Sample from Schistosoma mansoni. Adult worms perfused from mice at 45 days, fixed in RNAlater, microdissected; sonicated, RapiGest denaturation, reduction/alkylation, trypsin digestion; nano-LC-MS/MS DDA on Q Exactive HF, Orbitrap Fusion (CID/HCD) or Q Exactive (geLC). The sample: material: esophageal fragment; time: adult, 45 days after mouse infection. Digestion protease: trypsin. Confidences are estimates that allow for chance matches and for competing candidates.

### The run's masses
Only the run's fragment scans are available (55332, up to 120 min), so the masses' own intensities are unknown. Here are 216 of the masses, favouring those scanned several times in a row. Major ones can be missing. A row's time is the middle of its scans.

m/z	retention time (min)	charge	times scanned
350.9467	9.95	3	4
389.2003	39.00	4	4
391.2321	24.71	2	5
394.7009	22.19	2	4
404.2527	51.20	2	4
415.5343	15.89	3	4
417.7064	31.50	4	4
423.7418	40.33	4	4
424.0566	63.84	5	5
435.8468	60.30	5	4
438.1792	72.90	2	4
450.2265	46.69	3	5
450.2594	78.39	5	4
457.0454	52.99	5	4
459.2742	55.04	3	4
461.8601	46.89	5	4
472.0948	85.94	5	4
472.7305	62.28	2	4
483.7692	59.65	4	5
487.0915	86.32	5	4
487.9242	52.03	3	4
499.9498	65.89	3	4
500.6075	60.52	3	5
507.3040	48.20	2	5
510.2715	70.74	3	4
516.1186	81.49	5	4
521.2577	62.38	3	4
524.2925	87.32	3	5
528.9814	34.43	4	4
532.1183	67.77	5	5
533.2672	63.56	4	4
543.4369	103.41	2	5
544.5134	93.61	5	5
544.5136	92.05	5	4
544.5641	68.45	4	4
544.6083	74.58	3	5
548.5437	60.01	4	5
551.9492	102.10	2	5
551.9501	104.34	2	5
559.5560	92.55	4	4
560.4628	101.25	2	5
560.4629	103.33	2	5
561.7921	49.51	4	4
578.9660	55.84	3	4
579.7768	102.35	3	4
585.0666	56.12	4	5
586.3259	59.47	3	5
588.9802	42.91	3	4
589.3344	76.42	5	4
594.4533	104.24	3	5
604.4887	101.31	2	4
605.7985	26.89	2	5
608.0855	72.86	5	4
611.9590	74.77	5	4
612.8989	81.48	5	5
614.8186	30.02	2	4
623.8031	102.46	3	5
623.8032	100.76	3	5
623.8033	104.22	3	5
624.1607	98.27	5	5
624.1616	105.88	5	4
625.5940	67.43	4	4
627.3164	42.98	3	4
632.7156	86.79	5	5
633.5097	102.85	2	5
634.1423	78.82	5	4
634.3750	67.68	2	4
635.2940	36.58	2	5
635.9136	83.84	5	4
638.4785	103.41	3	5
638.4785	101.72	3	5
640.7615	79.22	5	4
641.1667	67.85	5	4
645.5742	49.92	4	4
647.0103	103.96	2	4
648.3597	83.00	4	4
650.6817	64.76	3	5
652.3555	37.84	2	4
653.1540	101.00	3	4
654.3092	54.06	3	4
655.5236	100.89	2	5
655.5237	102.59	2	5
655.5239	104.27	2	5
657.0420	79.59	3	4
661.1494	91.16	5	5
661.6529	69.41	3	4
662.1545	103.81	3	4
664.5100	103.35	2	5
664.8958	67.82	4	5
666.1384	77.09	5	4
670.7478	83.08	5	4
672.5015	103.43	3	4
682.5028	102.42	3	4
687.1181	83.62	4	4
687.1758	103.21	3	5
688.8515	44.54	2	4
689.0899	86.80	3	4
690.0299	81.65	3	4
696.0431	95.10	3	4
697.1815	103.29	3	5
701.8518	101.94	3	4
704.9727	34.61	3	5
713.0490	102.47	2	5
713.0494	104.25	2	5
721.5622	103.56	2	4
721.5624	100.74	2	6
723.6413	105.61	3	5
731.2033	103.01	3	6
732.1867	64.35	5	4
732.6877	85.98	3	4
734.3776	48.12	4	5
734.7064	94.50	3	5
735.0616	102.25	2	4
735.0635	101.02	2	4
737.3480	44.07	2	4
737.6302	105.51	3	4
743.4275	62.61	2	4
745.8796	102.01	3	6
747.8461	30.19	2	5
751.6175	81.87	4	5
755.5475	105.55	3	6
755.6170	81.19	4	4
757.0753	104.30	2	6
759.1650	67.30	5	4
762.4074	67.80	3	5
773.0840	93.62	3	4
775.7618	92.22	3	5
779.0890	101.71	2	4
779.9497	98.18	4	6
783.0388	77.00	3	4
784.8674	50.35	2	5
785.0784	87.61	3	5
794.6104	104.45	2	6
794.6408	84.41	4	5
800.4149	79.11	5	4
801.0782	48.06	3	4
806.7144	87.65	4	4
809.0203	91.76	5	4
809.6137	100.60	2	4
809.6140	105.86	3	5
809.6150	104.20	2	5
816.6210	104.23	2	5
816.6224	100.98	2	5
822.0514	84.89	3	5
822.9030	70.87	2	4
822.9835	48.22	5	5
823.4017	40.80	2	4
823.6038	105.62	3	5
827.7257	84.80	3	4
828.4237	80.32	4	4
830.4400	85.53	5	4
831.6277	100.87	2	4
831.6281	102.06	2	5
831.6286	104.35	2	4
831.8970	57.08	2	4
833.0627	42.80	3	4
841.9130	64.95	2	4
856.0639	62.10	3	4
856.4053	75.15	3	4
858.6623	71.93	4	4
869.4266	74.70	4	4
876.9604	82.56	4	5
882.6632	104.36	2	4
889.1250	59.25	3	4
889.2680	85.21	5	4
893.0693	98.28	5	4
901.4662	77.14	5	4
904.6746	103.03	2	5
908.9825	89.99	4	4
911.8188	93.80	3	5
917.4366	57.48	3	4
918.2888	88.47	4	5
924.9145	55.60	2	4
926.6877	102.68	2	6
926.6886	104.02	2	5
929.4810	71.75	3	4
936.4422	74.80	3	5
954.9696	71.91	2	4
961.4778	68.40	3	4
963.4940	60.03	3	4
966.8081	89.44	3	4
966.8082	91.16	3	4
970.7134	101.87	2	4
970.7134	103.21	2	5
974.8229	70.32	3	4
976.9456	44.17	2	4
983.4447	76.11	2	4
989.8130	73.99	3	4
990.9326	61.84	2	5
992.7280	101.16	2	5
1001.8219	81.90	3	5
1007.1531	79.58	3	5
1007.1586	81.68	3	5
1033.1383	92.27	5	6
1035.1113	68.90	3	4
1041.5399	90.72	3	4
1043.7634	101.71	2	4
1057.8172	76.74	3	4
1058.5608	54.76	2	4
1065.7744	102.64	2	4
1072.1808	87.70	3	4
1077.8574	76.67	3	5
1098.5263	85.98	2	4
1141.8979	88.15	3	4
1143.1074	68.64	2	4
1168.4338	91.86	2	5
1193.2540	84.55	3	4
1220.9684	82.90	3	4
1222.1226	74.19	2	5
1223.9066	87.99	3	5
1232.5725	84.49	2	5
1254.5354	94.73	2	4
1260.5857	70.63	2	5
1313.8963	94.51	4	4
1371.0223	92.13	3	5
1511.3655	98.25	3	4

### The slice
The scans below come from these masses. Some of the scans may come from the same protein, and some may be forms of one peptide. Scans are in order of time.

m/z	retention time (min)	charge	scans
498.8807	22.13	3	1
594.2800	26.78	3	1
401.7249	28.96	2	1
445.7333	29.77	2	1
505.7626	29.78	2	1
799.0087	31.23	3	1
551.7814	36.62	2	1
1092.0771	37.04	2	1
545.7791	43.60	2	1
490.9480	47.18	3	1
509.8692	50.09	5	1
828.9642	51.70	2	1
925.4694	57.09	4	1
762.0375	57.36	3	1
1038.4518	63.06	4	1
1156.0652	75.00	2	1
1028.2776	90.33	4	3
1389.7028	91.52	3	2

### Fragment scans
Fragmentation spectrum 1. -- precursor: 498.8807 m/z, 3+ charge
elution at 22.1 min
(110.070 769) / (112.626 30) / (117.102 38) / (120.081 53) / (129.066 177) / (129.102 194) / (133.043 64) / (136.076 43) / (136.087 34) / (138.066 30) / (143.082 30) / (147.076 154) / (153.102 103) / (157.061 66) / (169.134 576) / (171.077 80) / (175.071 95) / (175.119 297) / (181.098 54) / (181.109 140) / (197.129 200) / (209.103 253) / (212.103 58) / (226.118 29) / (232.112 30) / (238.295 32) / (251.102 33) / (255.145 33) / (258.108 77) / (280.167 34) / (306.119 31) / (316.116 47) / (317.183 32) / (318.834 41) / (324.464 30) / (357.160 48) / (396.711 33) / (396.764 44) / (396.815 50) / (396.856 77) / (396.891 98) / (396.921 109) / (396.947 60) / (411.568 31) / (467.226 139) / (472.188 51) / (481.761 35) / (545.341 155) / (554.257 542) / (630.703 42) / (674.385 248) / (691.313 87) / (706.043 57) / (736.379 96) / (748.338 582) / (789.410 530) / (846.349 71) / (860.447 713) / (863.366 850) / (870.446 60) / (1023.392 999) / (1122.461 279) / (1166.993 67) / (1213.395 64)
What each peak is:
ion	m/z
imm. H	110.070
imm. C(cam)	133.043
imm. Y	136.076
a2	147.076
b2-H2O	157.061
PV-CO internal	169.134
b2	175.071
y1	175.119
PV internal	197.129
SY internal	251.102
b3-H2O	258.108
PVC(cam) internal	357.160
y3	467.226
PVC(cam)N(deam) internal	472.188
y4	554.257
y5	691.313
y6	748.338
y7	863.366
y8	1023.392
y9	1122.461
ID: SSTPVC(cam)N(deam)GHSYER [almost certain]
From: Venom allergen-like protein 6 (Sm-VAL 6, Q1XAN2)

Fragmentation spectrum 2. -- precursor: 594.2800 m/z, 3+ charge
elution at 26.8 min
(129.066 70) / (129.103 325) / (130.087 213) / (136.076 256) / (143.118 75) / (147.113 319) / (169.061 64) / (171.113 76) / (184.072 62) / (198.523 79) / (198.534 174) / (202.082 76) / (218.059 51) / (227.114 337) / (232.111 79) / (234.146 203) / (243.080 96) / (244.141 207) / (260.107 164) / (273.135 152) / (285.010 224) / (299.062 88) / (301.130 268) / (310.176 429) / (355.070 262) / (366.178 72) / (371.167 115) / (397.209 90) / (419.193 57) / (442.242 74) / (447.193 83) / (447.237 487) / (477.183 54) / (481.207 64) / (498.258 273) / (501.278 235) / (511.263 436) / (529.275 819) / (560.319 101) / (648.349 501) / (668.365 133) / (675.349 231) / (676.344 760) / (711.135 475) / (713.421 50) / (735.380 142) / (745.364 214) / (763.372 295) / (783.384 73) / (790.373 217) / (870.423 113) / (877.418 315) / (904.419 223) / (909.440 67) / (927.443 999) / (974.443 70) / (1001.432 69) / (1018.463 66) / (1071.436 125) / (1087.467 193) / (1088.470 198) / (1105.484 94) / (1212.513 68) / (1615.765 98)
What each peak is:
ion	m/z
y1-H2O	129.103
y1-NH3	130.087
imm. Y	136.076
y1	147.113
SN-H2O internal	184.072
SN internal	202.082
b2-NH3	227.114
b2	244.141
HY-CO internal	273.135
HY internal	301.130
y2	310.176
DIH internal	366.178
b4	442.242
y3	447.237
DDIH internal	481.207
a5	501.278
b5-H2O	511.263
b5	529.275
y4	560.319
a6	648.349
y5	675.349
b6	676.344
a7	735.380
b7-H2O	745.364
b7	763.372
y6	790.373
b8	877.418
y7	904.419
b9-NH3	974.443
y8-NH3	1001.432
y8	1018.463
b10-H2O	1088.470
y9	1105.484
ID: SRPTSFSNNDDIHYK [almost certain]
From: Venom allergen-like protein 6 (Sm-VAL 6, Q1XAN2)

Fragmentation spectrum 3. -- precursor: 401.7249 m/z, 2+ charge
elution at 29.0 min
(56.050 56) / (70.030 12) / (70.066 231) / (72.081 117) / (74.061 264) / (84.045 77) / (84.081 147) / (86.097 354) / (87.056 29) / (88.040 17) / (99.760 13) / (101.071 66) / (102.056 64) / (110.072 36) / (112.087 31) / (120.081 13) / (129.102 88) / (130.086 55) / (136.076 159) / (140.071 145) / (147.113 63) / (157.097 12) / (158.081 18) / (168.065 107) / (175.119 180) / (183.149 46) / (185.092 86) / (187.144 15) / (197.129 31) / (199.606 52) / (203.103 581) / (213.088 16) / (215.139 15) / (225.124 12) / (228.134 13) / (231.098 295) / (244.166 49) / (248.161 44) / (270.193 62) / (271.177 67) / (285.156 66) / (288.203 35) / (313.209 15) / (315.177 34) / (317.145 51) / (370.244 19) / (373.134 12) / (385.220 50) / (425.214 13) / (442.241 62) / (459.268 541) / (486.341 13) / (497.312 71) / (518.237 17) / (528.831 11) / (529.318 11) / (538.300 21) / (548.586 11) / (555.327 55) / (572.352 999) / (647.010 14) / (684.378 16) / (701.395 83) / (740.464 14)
What each peak is:
ion	m/z
a1	74.061
imm. E-H2O	84.045
imm. L/I	86.097
imm. N	87.056
imm. E	102.056
imm. R-NH3	112.087
y1	175.119
a2	203.103
b2-H2O	213.088
NL internal	228.134
b2	231.098
y2-H2O	270.193
y2-NH3	271.177
LGN internal	285.156
y2	288.203
y3-NH3	385.220
y4-NH3	442.241
y4	459.268
y5-NH3	555.327
y5	572.352
y6	701.395
ID: TELGNLR [almost certain]
From: Large ribosomal subunit protein uL29 (G4V5M1)

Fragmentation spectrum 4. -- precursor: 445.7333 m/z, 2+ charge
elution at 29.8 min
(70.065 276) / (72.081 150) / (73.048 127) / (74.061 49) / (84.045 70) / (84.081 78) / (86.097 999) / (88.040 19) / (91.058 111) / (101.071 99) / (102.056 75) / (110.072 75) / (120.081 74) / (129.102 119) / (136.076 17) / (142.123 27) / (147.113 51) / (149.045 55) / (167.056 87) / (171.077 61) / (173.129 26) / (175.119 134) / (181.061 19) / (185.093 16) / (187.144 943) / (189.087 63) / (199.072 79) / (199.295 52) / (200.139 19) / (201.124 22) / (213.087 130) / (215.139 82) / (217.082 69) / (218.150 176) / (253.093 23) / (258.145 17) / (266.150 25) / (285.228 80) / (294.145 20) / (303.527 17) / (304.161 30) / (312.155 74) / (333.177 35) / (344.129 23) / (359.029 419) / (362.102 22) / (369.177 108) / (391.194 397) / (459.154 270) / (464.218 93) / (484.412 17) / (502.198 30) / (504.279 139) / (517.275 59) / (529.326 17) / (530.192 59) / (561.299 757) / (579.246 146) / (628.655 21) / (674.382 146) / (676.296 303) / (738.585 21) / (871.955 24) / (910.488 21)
What each peak is:
ion	m/z
imm. E-H2O	84.045
imm. L/I	86.097
a1	102.056
y1	175.119
a2	189.087
b2-H2O	199.072
b2	217.082
SLG internal	258.145
y2	304.161
b3-H2O	312.155
b4-H2O	369.177
y3	391.194
y4	504.279
y5	561.299
y6	674.382
ID: ESLGLSER [almost certain]
From: Venom allergen-like protein 6 (Sm-VAL 6, Q1XAN2)
Further peaks fit a co-eluting peptide: TIPDMDAK [z=2] - y1 147.113, b2 215.139, y2 218.150, y3 333.177, y4 464.218, y5 579.246, y6 676.296

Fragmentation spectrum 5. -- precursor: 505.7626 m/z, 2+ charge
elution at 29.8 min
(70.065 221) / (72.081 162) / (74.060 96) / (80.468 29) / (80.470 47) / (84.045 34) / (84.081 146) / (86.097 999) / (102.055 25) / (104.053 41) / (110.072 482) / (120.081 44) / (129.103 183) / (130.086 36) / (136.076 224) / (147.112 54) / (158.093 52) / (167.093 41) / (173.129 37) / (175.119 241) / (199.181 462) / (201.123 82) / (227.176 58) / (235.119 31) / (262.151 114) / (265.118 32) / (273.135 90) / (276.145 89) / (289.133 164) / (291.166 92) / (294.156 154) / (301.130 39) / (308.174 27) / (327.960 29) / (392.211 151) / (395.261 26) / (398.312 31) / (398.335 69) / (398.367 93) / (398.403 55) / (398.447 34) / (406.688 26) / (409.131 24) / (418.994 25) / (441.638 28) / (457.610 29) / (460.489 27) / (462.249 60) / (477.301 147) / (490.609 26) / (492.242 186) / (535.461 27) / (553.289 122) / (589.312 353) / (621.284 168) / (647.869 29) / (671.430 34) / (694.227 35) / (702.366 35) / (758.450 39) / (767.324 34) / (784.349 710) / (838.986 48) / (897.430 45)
What each peak is:
ion	m/z
imm. T	74.060
imm. E-H2O	84.045
imm. L/I	86.097
imm. E	102.055
imm. Y	136.076
y1-NH3	158.093
y1	175.119
a2	199.181
b2	227.176
y2	262.151
y4	492.242
y5	621.284
y6-NH3	767.324
y6	784.349
y7	897.430
ID: LIYETESR [almost certain]
From: E3 ubiquitin-protein ligase (A0A5K4F419)

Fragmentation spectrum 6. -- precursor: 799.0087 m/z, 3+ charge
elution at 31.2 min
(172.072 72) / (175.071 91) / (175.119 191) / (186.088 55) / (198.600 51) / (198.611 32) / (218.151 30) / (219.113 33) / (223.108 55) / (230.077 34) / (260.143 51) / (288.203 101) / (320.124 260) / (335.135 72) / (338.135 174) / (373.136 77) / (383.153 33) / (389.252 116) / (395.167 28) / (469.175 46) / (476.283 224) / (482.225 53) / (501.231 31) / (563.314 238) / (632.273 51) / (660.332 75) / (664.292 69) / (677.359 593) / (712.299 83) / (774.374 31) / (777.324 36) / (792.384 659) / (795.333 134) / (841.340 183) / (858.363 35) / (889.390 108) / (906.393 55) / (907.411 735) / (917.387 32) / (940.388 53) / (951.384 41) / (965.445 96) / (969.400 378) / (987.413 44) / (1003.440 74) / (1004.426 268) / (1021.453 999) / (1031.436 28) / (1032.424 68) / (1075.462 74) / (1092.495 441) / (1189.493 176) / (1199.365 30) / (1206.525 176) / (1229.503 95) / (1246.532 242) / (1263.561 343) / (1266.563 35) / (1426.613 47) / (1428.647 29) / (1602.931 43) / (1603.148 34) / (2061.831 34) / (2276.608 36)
What each peak is:
ion	m/z
GN internal	172.072
b2	175.071
y1	175.119
NA internal	186.088
ND internal	230.077
MK internal	260.143
y2	288.203
b3-H2O	320.124
YGN internal	335.135
b3	338.135
DEQ internal	373.136
y3	389.252
b4	469.175
y4	476.283
KDEQ internal	501.231
y5	563.314
y6-NH3	660.332
y6	677.359
b6	712.299
y7-H2O	774.374
y7	792.384
b7	841.340
y8	907.411
b8-H2O	951.384
b8	969.400
y9-H2O	1003.440
y9-NH3	1004.426
y9	1021.453
y10-NH3	1075.462
y10	1092.495
b10	1189.493
y11	1206.525
y12-NH3	1246.532
y12	1263.561
y13	1426.613
ID: SSYMKDEQYGNANDDNSSTLR [almost certain]
From: Venom allergen-like protein 6 (Sm-VAL 6, Q1XAN2)

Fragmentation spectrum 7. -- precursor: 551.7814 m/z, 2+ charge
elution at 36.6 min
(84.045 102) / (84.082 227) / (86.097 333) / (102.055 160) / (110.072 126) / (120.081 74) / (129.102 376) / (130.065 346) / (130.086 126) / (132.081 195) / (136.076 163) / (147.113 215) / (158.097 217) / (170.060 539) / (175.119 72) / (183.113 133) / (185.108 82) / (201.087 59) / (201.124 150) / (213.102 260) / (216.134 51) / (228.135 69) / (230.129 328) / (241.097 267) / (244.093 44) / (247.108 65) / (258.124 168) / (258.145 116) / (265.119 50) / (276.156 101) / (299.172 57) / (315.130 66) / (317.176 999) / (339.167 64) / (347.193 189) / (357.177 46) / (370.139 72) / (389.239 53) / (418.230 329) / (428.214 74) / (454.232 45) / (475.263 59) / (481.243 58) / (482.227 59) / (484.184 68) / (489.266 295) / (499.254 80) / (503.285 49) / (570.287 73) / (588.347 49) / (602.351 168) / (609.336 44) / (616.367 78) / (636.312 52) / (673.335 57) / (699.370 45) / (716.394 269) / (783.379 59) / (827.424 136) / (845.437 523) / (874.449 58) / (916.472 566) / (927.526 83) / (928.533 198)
What each peak is:
ion	m/z
imm. E-H2O	84.045
imm. K-NH3	84.082
imm. L/I	86.097
imm. E	102.055
y1-H2O	129.102
y1-NH3	130.086
y1	147.113
a2	230.129
b2	258.124
y2-H2O	258.145
y2	276.156
NLA internal	299.172
AEN internal	315.130
ENL-H2O internal	339.167
y3	347.193
ENL internal	357.177
y4	418.230
AENL internal	428.214
b4-NH3	484.184
y5	489.266
y6	602.351
y7-NH3	699.370
y7	716.394
y8-H2O	827.424
y8	845.437
y9	916.472
ID: WAENLAAAEK [almost certain]
From: Venom allergen-like protein 6 (Sm-VAL 6, Q1XAN2)

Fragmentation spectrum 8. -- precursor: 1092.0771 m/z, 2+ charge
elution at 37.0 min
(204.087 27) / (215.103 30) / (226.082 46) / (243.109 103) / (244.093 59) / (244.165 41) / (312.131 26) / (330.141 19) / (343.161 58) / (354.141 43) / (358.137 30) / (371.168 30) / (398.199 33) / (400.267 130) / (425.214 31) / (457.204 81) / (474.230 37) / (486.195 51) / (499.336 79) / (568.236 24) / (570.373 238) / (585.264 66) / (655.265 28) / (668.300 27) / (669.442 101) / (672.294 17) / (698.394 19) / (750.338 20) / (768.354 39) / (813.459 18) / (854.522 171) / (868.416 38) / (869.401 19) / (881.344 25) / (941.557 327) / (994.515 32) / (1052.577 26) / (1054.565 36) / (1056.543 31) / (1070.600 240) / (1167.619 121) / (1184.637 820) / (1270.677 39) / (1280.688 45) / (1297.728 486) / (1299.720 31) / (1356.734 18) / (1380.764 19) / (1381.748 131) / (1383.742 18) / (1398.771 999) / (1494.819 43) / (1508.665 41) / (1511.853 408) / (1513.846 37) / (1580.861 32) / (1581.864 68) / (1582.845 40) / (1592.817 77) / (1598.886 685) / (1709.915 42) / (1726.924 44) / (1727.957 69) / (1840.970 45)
What each peak is:
ion	m/z
b2	215.103
QN internal	243.109
DQ internal	244.093
y2	244.165
NQS-H2O internal	312.131
NQS internal	330.141
b3	343.161
DQN internal	358.137
QNQ internal	371.168
y3	400.267
b4	457.204
DQNQ internal	486.195
y4	499.336
b5-NH3	568.236
y5	570.373
b5	585.264
b6-NH3	655.265
y6	669.442
b6	672.294
b7-NH3	768.354
y8	854.522
b8-H2O	868.416
b8-NH3	869.401
y9	941.557
y10-H2O	1052.577
y10	1070.600
y11-NH3	1167.619
y11	1184.637
y12-NH3	1280.688
y12	1297.728
y13-H2O	1380.764
y13-NH3	1381.748
y13	1398.771
y14-NH3	1494.819
y14	1511.853
y15-NH3	1581.864
y15	1598.886
y16-NH3	1709.915
ID: VDQNQSLTLNESGQVAVRPK [almost certain]
From: Major egg antigen (P12812)

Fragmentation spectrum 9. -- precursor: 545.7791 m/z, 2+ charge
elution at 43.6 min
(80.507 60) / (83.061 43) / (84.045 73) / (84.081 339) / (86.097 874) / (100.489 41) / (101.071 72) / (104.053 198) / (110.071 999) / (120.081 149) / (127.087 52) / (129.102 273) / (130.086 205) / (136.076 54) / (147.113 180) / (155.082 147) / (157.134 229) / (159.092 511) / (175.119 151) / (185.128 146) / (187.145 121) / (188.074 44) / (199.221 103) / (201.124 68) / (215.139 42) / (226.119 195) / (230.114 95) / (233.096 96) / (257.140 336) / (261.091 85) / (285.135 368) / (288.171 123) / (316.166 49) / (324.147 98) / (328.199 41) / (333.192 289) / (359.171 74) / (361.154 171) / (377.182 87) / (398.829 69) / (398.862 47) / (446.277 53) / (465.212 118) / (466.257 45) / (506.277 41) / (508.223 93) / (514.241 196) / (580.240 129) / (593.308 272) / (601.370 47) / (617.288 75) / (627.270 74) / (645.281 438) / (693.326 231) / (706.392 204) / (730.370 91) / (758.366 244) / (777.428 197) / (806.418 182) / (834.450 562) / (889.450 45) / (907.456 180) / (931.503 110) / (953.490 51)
What each peak is:
ion	m/z
imm. Q-NH3	84.045
imm. K-NH3	84.081
imm. L/I	86.097
imm. Q	101.071
imm. M	104.053
imm. H	110.071
imm. F	120.081
y1-H2O	129.102
y1-NH3	130.086
y1	147.113
imm. W	159.092
TQ internal	230.114
a2	257.140
b2	285.135
y2-NH3	316.166
y2	333.192
FTQ-H2O internal	359.171
TQM internal	361.154
FTQ internal	377.182
y3	446.277
FTQM internal	508.223
b4	514.241
a5	617.288
b5-H2O	627.270
b5	645.281
a6	730.370
b6	758.366
y6	806.418
y7	953.490
ID: HFTQMIWK [almost certain]
From: Venom allergen-like protein 6 (Sm-VAL 6, Q1XAN2)

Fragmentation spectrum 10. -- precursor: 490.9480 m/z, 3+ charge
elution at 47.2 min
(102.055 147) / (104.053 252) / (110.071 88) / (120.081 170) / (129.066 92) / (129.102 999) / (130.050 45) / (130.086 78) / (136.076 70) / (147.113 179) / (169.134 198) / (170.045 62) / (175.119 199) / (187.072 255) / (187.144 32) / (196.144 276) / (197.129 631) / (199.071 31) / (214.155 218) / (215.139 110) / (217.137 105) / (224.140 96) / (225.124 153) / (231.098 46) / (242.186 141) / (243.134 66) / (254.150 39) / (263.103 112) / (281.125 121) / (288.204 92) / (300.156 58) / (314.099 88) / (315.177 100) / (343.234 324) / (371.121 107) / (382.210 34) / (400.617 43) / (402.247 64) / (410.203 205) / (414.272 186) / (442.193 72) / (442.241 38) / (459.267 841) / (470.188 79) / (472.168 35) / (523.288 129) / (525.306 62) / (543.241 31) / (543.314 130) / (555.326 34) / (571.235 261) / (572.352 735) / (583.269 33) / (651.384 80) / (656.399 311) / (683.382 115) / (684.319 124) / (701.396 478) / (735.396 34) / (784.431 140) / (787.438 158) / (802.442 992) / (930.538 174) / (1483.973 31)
Compared with scan 3, this peptide measures about 668.39 Da heavier. Shared peaks include scan 3's y1, y2, y4, y5 and y6.
What each peak is:
ion	m/z
imm. E	102.055
y1	175.119
GE internal	187.072
a2	214.155
EL-CO internal	215.139
b2-H2O	224.140
b2-NH3	225.124
TE internal	231.098
LK internal	242.186
EL internal	243.134
y2	288.204
LGE internal	300.156
LKT internal	343.234
y3	402.247
b4-H2O	410.203
y4-NH3	442.241
y4	459.267
b5-H2O	523.288
y5-NH3	555.326
y5	572.352
b6-H2O	651.384
y6-H2O	683.382
y6	701.396
y7-H2O	784.431
y7	802.442
y8	930.538
ID: QLGELKTELGNLR [almost certain]
From: Large ribosomal subunit protein uL29 (G4V5M1)

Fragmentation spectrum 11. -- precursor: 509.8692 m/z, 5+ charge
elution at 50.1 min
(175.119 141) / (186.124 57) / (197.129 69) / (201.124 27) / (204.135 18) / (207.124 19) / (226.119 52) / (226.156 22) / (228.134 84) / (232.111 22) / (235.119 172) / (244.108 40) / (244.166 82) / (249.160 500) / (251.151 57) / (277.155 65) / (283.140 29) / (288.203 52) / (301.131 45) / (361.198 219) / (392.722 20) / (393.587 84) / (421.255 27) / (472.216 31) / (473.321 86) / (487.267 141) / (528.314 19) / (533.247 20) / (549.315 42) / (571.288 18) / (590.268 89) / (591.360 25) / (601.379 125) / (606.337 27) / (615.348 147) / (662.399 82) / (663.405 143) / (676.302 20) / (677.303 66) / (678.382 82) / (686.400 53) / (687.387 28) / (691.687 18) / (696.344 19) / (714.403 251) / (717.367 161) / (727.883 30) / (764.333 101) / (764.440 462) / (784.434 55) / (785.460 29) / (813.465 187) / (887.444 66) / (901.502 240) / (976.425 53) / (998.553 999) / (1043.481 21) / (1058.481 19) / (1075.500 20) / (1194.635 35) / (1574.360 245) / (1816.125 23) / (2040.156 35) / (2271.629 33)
What each peak is:
ion	m/z
y1	175.119
KG internal	186.124
PV internal	197.129
PH-CO internal	207.124
PH internal	235.119
GW internal	244.108
a2	249.160
b2	277.155
WN internal	301.131
y4	473.321
y9^2	549.315
y5	601.379
y10^2	606.337
y18^3	691.687
PHYQGI internal	696.344
y12^2	727.883
y6	764.440
y15^2	887.444
y7	901.502
y8	998.553
y10-NH3	1194.635
ID: YLPVGNKGDFGWNVPHYQGIKR [almost certain]
From: Venom allergen-like protein 6 (Sm-VAL 6, Q1XAN2)
Further peaks fit a co-eluting peptide: LHIGIGAVSSGGDWR [z=3] - b2 251.151, y2 361.198, b4 421.255, y4 533.247, y5 590.268, b6 591.360, b7 662.399, y6 677.303, y7 764.333

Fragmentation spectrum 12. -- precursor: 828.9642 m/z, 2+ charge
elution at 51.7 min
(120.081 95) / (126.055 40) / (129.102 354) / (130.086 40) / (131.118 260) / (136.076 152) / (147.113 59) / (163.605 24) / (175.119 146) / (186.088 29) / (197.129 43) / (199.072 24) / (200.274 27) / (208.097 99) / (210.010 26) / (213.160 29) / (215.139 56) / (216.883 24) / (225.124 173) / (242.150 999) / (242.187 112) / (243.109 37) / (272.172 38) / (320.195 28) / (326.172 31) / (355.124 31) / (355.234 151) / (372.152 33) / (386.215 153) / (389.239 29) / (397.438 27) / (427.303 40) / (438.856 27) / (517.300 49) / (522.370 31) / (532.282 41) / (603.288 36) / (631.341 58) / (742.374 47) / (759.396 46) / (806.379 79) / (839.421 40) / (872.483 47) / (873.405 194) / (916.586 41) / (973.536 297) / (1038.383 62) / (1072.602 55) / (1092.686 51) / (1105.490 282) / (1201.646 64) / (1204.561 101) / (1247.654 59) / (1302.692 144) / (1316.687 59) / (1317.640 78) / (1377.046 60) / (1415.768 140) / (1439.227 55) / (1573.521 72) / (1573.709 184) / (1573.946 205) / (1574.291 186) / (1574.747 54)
What each peak is:
ion	m/z
y1-H2O	129.102
y1-NH3	130.086
y1	147.113
b2-NH3	225.124
b2	242.150
y2-H2O	242.187
b3	355.234
NQE internal	372.152
y3	389.239
y4	517.300
y5	631.341
y6-NH3	742.374
y6	759.396
y7	872.483
y8	973.536
y9	1072.602
y10	1201.646
y11	1302.692
y12	1415.768
ID: IQLTEVTLQNQELK [almost certain]
From: Calponin-homology (CH) domain-containing protein (A0A5K4FH83)

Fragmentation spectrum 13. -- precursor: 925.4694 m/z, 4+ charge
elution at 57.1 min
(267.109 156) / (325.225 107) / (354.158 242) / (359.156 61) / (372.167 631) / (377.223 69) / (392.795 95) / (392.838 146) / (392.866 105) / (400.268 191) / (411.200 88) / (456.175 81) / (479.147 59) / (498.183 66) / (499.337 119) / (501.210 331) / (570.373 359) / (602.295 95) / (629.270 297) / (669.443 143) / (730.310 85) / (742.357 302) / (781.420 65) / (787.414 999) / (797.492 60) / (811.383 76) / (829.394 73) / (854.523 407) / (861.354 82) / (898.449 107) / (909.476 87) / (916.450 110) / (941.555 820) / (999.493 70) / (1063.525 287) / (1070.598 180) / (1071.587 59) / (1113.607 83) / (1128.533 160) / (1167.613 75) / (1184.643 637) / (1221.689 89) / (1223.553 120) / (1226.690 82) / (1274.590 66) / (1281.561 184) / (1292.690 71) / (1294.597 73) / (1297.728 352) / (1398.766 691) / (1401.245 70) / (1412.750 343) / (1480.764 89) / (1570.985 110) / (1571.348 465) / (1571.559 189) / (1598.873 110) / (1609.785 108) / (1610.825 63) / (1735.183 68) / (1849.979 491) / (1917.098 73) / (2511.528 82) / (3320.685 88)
Compared with scan 8, this peptide measures about 1515.71 Da heavier. The peaks in common include scan 8's y5, y6, y8, y9, y10, y11, y12 and y13.
What each peak is:
ion	m/z
PVK internal	325.225
y3	400.268
b4	479.147
y4	499.337
y5	570.373
y6	669.443
b7-H2O	730.310
y8	854.523
b8-H2O	861.354
precursor-CH4SO^4	909.476
y9	941.555
y10	1070.598
b11-CH4SO	1128.533
y11-NH3	1167.613
y11	1184.643
y12	1297.728
y13	1398.766
ID: M(ox)TDDGVLMLEAPVKVDQNQSLTLNESGQVAVRPK [more likely than not]; alternatively MTDDGVLM(ox)LEAPVKVDQNQSLTLNESGQVAVRPK [less likely]
From: Major egg antigen (P12812)

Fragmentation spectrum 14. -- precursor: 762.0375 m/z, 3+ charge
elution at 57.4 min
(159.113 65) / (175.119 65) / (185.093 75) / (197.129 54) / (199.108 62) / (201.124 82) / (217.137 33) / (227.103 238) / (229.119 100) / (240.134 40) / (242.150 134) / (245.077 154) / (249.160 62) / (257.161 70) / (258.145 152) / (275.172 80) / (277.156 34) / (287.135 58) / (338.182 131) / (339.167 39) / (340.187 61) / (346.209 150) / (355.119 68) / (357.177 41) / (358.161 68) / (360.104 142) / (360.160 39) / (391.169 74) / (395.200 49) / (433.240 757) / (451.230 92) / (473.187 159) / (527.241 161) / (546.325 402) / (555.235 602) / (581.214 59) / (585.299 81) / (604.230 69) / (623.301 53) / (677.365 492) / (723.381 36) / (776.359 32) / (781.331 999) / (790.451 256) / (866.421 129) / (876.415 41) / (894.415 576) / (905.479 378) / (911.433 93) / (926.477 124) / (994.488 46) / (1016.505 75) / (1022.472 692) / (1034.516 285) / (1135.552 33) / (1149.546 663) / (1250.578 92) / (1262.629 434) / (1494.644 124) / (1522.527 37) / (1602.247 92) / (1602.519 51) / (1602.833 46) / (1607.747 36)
What each peak is:
ion	m/z
PE-CO internal	199.108
b2	201.124
PE internal	227.103
LD internal	229.119
LQ internal	242.150
DE internal	245.077
y2-H2O	257.161
y2-NH3	258.145
y2	275.172
SAQ internal	287.135
b3	338.182
PEL internal	340.187
y3	346.209
HGC(cam) internal	355.119
QLD internal	357.177
LDE internal	358.161
DED internal	360.104
DLM internal	360.160
b7^2	391.169
b4	395.200
y4	433.240
LDED internal	473.187
a5	527.241
y5	546.325
b5	555.235
y11-NH3^2	623.301
y6	677.365
b7	781.331
y7	790.451
a8	866.421
b8	894.415
y8	905.479
y9-H2O	1016.505
b9	1022.472
y9	1034.516
b10	1135.552
y10	1149.546
b11	1250.578
y11	1262.629
b13	1494.644
b14	1607.747
ID: SLHGC(cam)PELQLDEDLMISAQK [almost certain]
From: Venom allergen-like protein 6 (Sm-VAL 6, Q1XAN2)

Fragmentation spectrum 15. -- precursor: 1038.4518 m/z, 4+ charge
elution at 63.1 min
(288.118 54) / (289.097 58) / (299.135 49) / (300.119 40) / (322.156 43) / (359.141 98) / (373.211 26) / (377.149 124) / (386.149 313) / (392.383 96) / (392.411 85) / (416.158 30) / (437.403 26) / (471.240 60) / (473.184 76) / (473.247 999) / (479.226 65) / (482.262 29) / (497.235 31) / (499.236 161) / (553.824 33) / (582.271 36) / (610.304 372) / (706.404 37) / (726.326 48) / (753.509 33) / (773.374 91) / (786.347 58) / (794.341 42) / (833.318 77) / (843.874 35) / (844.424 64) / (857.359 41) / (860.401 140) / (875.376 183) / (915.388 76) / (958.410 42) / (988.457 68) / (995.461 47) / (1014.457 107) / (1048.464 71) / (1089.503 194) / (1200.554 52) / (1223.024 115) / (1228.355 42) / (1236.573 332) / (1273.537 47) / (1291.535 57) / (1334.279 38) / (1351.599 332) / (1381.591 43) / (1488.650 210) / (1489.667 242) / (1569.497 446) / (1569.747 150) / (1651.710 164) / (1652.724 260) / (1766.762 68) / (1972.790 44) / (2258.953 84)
What each peak is:
ion	m/z
TGE internal	288.118
C(cam)Q internal	289.097
PNS internal	299.135
b4-H2O	359.141
b4	377.149
PC(cam)Q internal	386.149
DYH internal	416.158
SPC(cam)Q internal	473.184
y4	473.247
PC(cam)QI internal	499.236
y5	610.304
y6	773.374
b8-H2O	857.359
y7	860.401
b8	875.376
b9-H2O	958.410
y8	988.457
y17^2	1048.464
y9	1089.503
y19^2	1223.024
y10	1236.573
y20^2	1273.537
b12	1291.535
y11	1351.599
y12	1488.650
y13	1651.710
y13 M+1	1652.724
y14	1766.762
y18	2258.953
ID: MSASPC(cam)QITGEEVSQTWYSEIDYHDFTQSYHPNSR [almost certain]
From: Venom allergen-like protein 6 (Sm-VAL 6, Q1XAN2)

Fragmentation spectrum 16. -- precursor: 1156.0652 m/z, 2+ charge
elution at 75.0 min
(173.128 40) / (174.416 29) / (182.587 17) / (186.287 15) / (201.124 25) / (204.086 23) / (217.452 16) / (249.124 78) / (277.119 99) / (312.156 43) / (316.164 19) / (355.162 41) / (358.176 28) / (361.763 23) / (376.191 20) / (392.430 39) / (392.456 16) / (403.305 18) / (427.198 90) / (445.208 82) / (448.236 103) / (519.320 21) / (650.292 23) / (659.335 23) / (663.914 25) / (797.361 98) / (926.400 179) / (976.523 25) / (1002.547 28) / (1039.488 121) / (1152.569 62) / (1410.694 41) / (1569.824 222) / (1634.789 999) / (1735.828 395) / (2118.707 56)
What each peak is:
ion	m/z
SI-CO internal	173.128
SI internal	201.124
a2	249.124
b2	277.119
PEQ internal	355.162
b3-H2O	358.176
b3	376.191
b4-H2O	445.208
y3	448.236
y5	650.292
b6-H2O	659.335
y6	797.361
y7	926.400
y8	1039.488
y9	1152.569
y13	1634.789
y14	1735.828
ID: EFVSITPEQQLIEFSDLC(cam)R [almost certain]
From: E3 ubiquitin-protein ligase (A0A5K4F419)

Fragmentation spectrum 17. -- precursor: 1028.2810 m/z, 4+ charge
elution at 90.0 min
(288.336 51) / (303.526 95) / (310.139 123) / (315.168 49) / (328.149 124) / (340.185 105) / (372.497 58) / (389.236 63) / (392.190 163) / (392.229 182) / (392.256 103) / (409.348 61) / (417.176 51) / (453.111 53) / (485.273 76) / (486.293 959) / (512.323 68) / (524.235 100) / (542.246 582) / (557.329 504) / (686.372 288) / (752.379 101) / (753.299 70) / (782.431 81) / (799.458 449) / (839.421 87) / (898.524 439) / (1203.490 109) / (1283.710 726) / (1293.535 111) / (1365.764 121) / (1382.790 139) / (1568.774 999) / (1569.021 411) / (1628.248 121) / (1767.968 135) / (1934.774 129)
What each peak is:
ion	m/z
PET-H2O internal	310.139
PET internal	328.149
IPE internal	340.185
y3	389.236
y4	486.293
PETVD internal	542.246
y5	557.329
y6	686.372
y7-NH3	782.431
y7	799.458
y8	898.524
b11-H2O	1203.490
y12	1283.710
y13-NH3	1365.764
y13	1382.790
ID: SSSFAEFSQSYAIPETVDPLSVSAQVVGNTLVLEAPLEK [about even]
From: Major egg antigen (P12812), if the peptide is right

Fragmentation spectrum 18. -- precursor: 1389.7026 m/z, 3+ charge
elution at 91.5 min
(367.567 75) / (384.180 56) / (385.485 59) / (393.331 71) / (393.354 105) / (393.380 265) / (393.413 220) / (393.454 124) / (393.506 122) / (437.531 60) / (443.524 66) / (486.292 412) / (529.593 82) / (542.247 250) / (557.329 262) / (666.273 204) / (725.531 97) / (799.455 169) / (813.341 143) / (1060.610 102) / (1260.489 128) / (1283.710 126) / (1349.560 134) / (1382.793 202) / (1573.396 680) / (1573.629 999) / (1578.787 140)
What each peak is:
ion	m/z
y4	486.292
PETVD internal	542.247
y5	557.329
b6	666.273
y7	799.455
b7	813.341
y12	1283.710
b12	1349.560
y13	1382.793
ID: (cam)-SSSFAEFSQSYAIPETVDPLSVSAQVVGNTLVLEAPLEK [less likely]
From: Major egg antigen (P12812), if the peptide is right

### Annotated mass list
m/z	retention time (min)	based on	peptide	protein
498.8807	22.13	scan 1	SSTPVC(cam)N(deam)GHSYER	Sm-VAL 6
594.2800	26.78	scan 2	SRPTSFSNNDDIHYK	Sm-VAL 6
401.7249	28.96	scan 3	TELGNLR	Large ribosomal subunit protein uL29 (G4V5M1)
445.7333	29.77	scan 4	ESLGLSER	Sm-VAL 6
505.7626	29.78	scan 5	LIYETESR	E3 ubiquitin-protein ligase (A0A5K4F419)
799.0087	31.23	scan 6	SSYMKDEQYGNANDDNSSTLR	Sm-VAL 6
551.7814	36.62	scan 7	WAENLAAAEK	Sm-VAL 6
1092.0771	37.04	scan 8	VDQNQSLTLNESGQVAVRPK	Major egg antigen (P12812)
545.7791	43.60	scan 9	HFTQMIWK	Sm-VAL 6
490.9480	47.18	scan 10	QLGELKTELGNLR	Large ribosomal subunit protein uL29 (G4V5M1)
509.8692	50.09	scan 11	YLPVGNKGDFGWNVPHYQGIKR	Sm-VAL 6
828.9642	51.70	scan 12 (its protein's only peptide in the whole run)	IQLTEVTLQNQELK	Calponin-homology (CH) domain-containing protein (A0A5K4FH83) (rests on one peptide)
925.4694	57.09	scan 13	M(ox)TDDGVLMLEAPVKVDQNQSLTLNESGQVAVRPK (site uncertain)	Major egg antigen (P12812)
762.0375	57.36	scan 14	SLHGC(cam)PELQLDEDLMISAQK	Sm-VAL 6
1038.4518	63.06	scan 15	MSASPC(cam)QITGEEVSQTWYSEIDYHDFTQSYHPNSR	Sm-VAL 6
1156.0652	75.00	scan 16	EFVSITPEQQLIEFSDLC(cam)R	E3 ubiquitin-protein ligase (A0A5K4F419)
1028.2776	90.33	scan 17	SSSFAEFSQSYAIPETVDPLSVSAQVVGNTLVLEAPLEK (uncertain)	Major egg antigen (P12812), if the peptide is right
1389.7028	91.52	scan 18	(cam)-SSSFAEFSQSYAIPETVDPLSVSAQVVGNTLVLEAPLEK (only a guess)	Major egg antigen (P12812), if the peptide is right

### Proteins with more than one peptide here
- Scans 1, 2, 4, 6, 7, 9, 11, 14 and 15: 9 peptides of Venom allergen-like protein 6 (Sm-VAL 6, Q1XAN2). These scans cover residues 19-48, 65-107, 131-152, 202-209, 246-260, 339-351 and 383-403 of its 434 residues.
- Scans 3 and 10: 2 peptides of Large ribosomal subunit protein uL29 (G4V5M1). These scans cover residues 20-32 of its 125 residues.
- Scans 5 and 16: 2 peptides of E3 ubiquitin-protein ligase (A0A5K4F419). These scans cover residues 254-261 and 2185-2203 of its 2541 residues.
- Scans 8 and 13: 2 peptides of Major egg antigen (P12812). These scans cover residues 202-235 of its 354 residues. Scans 17 and 18 may belong here too.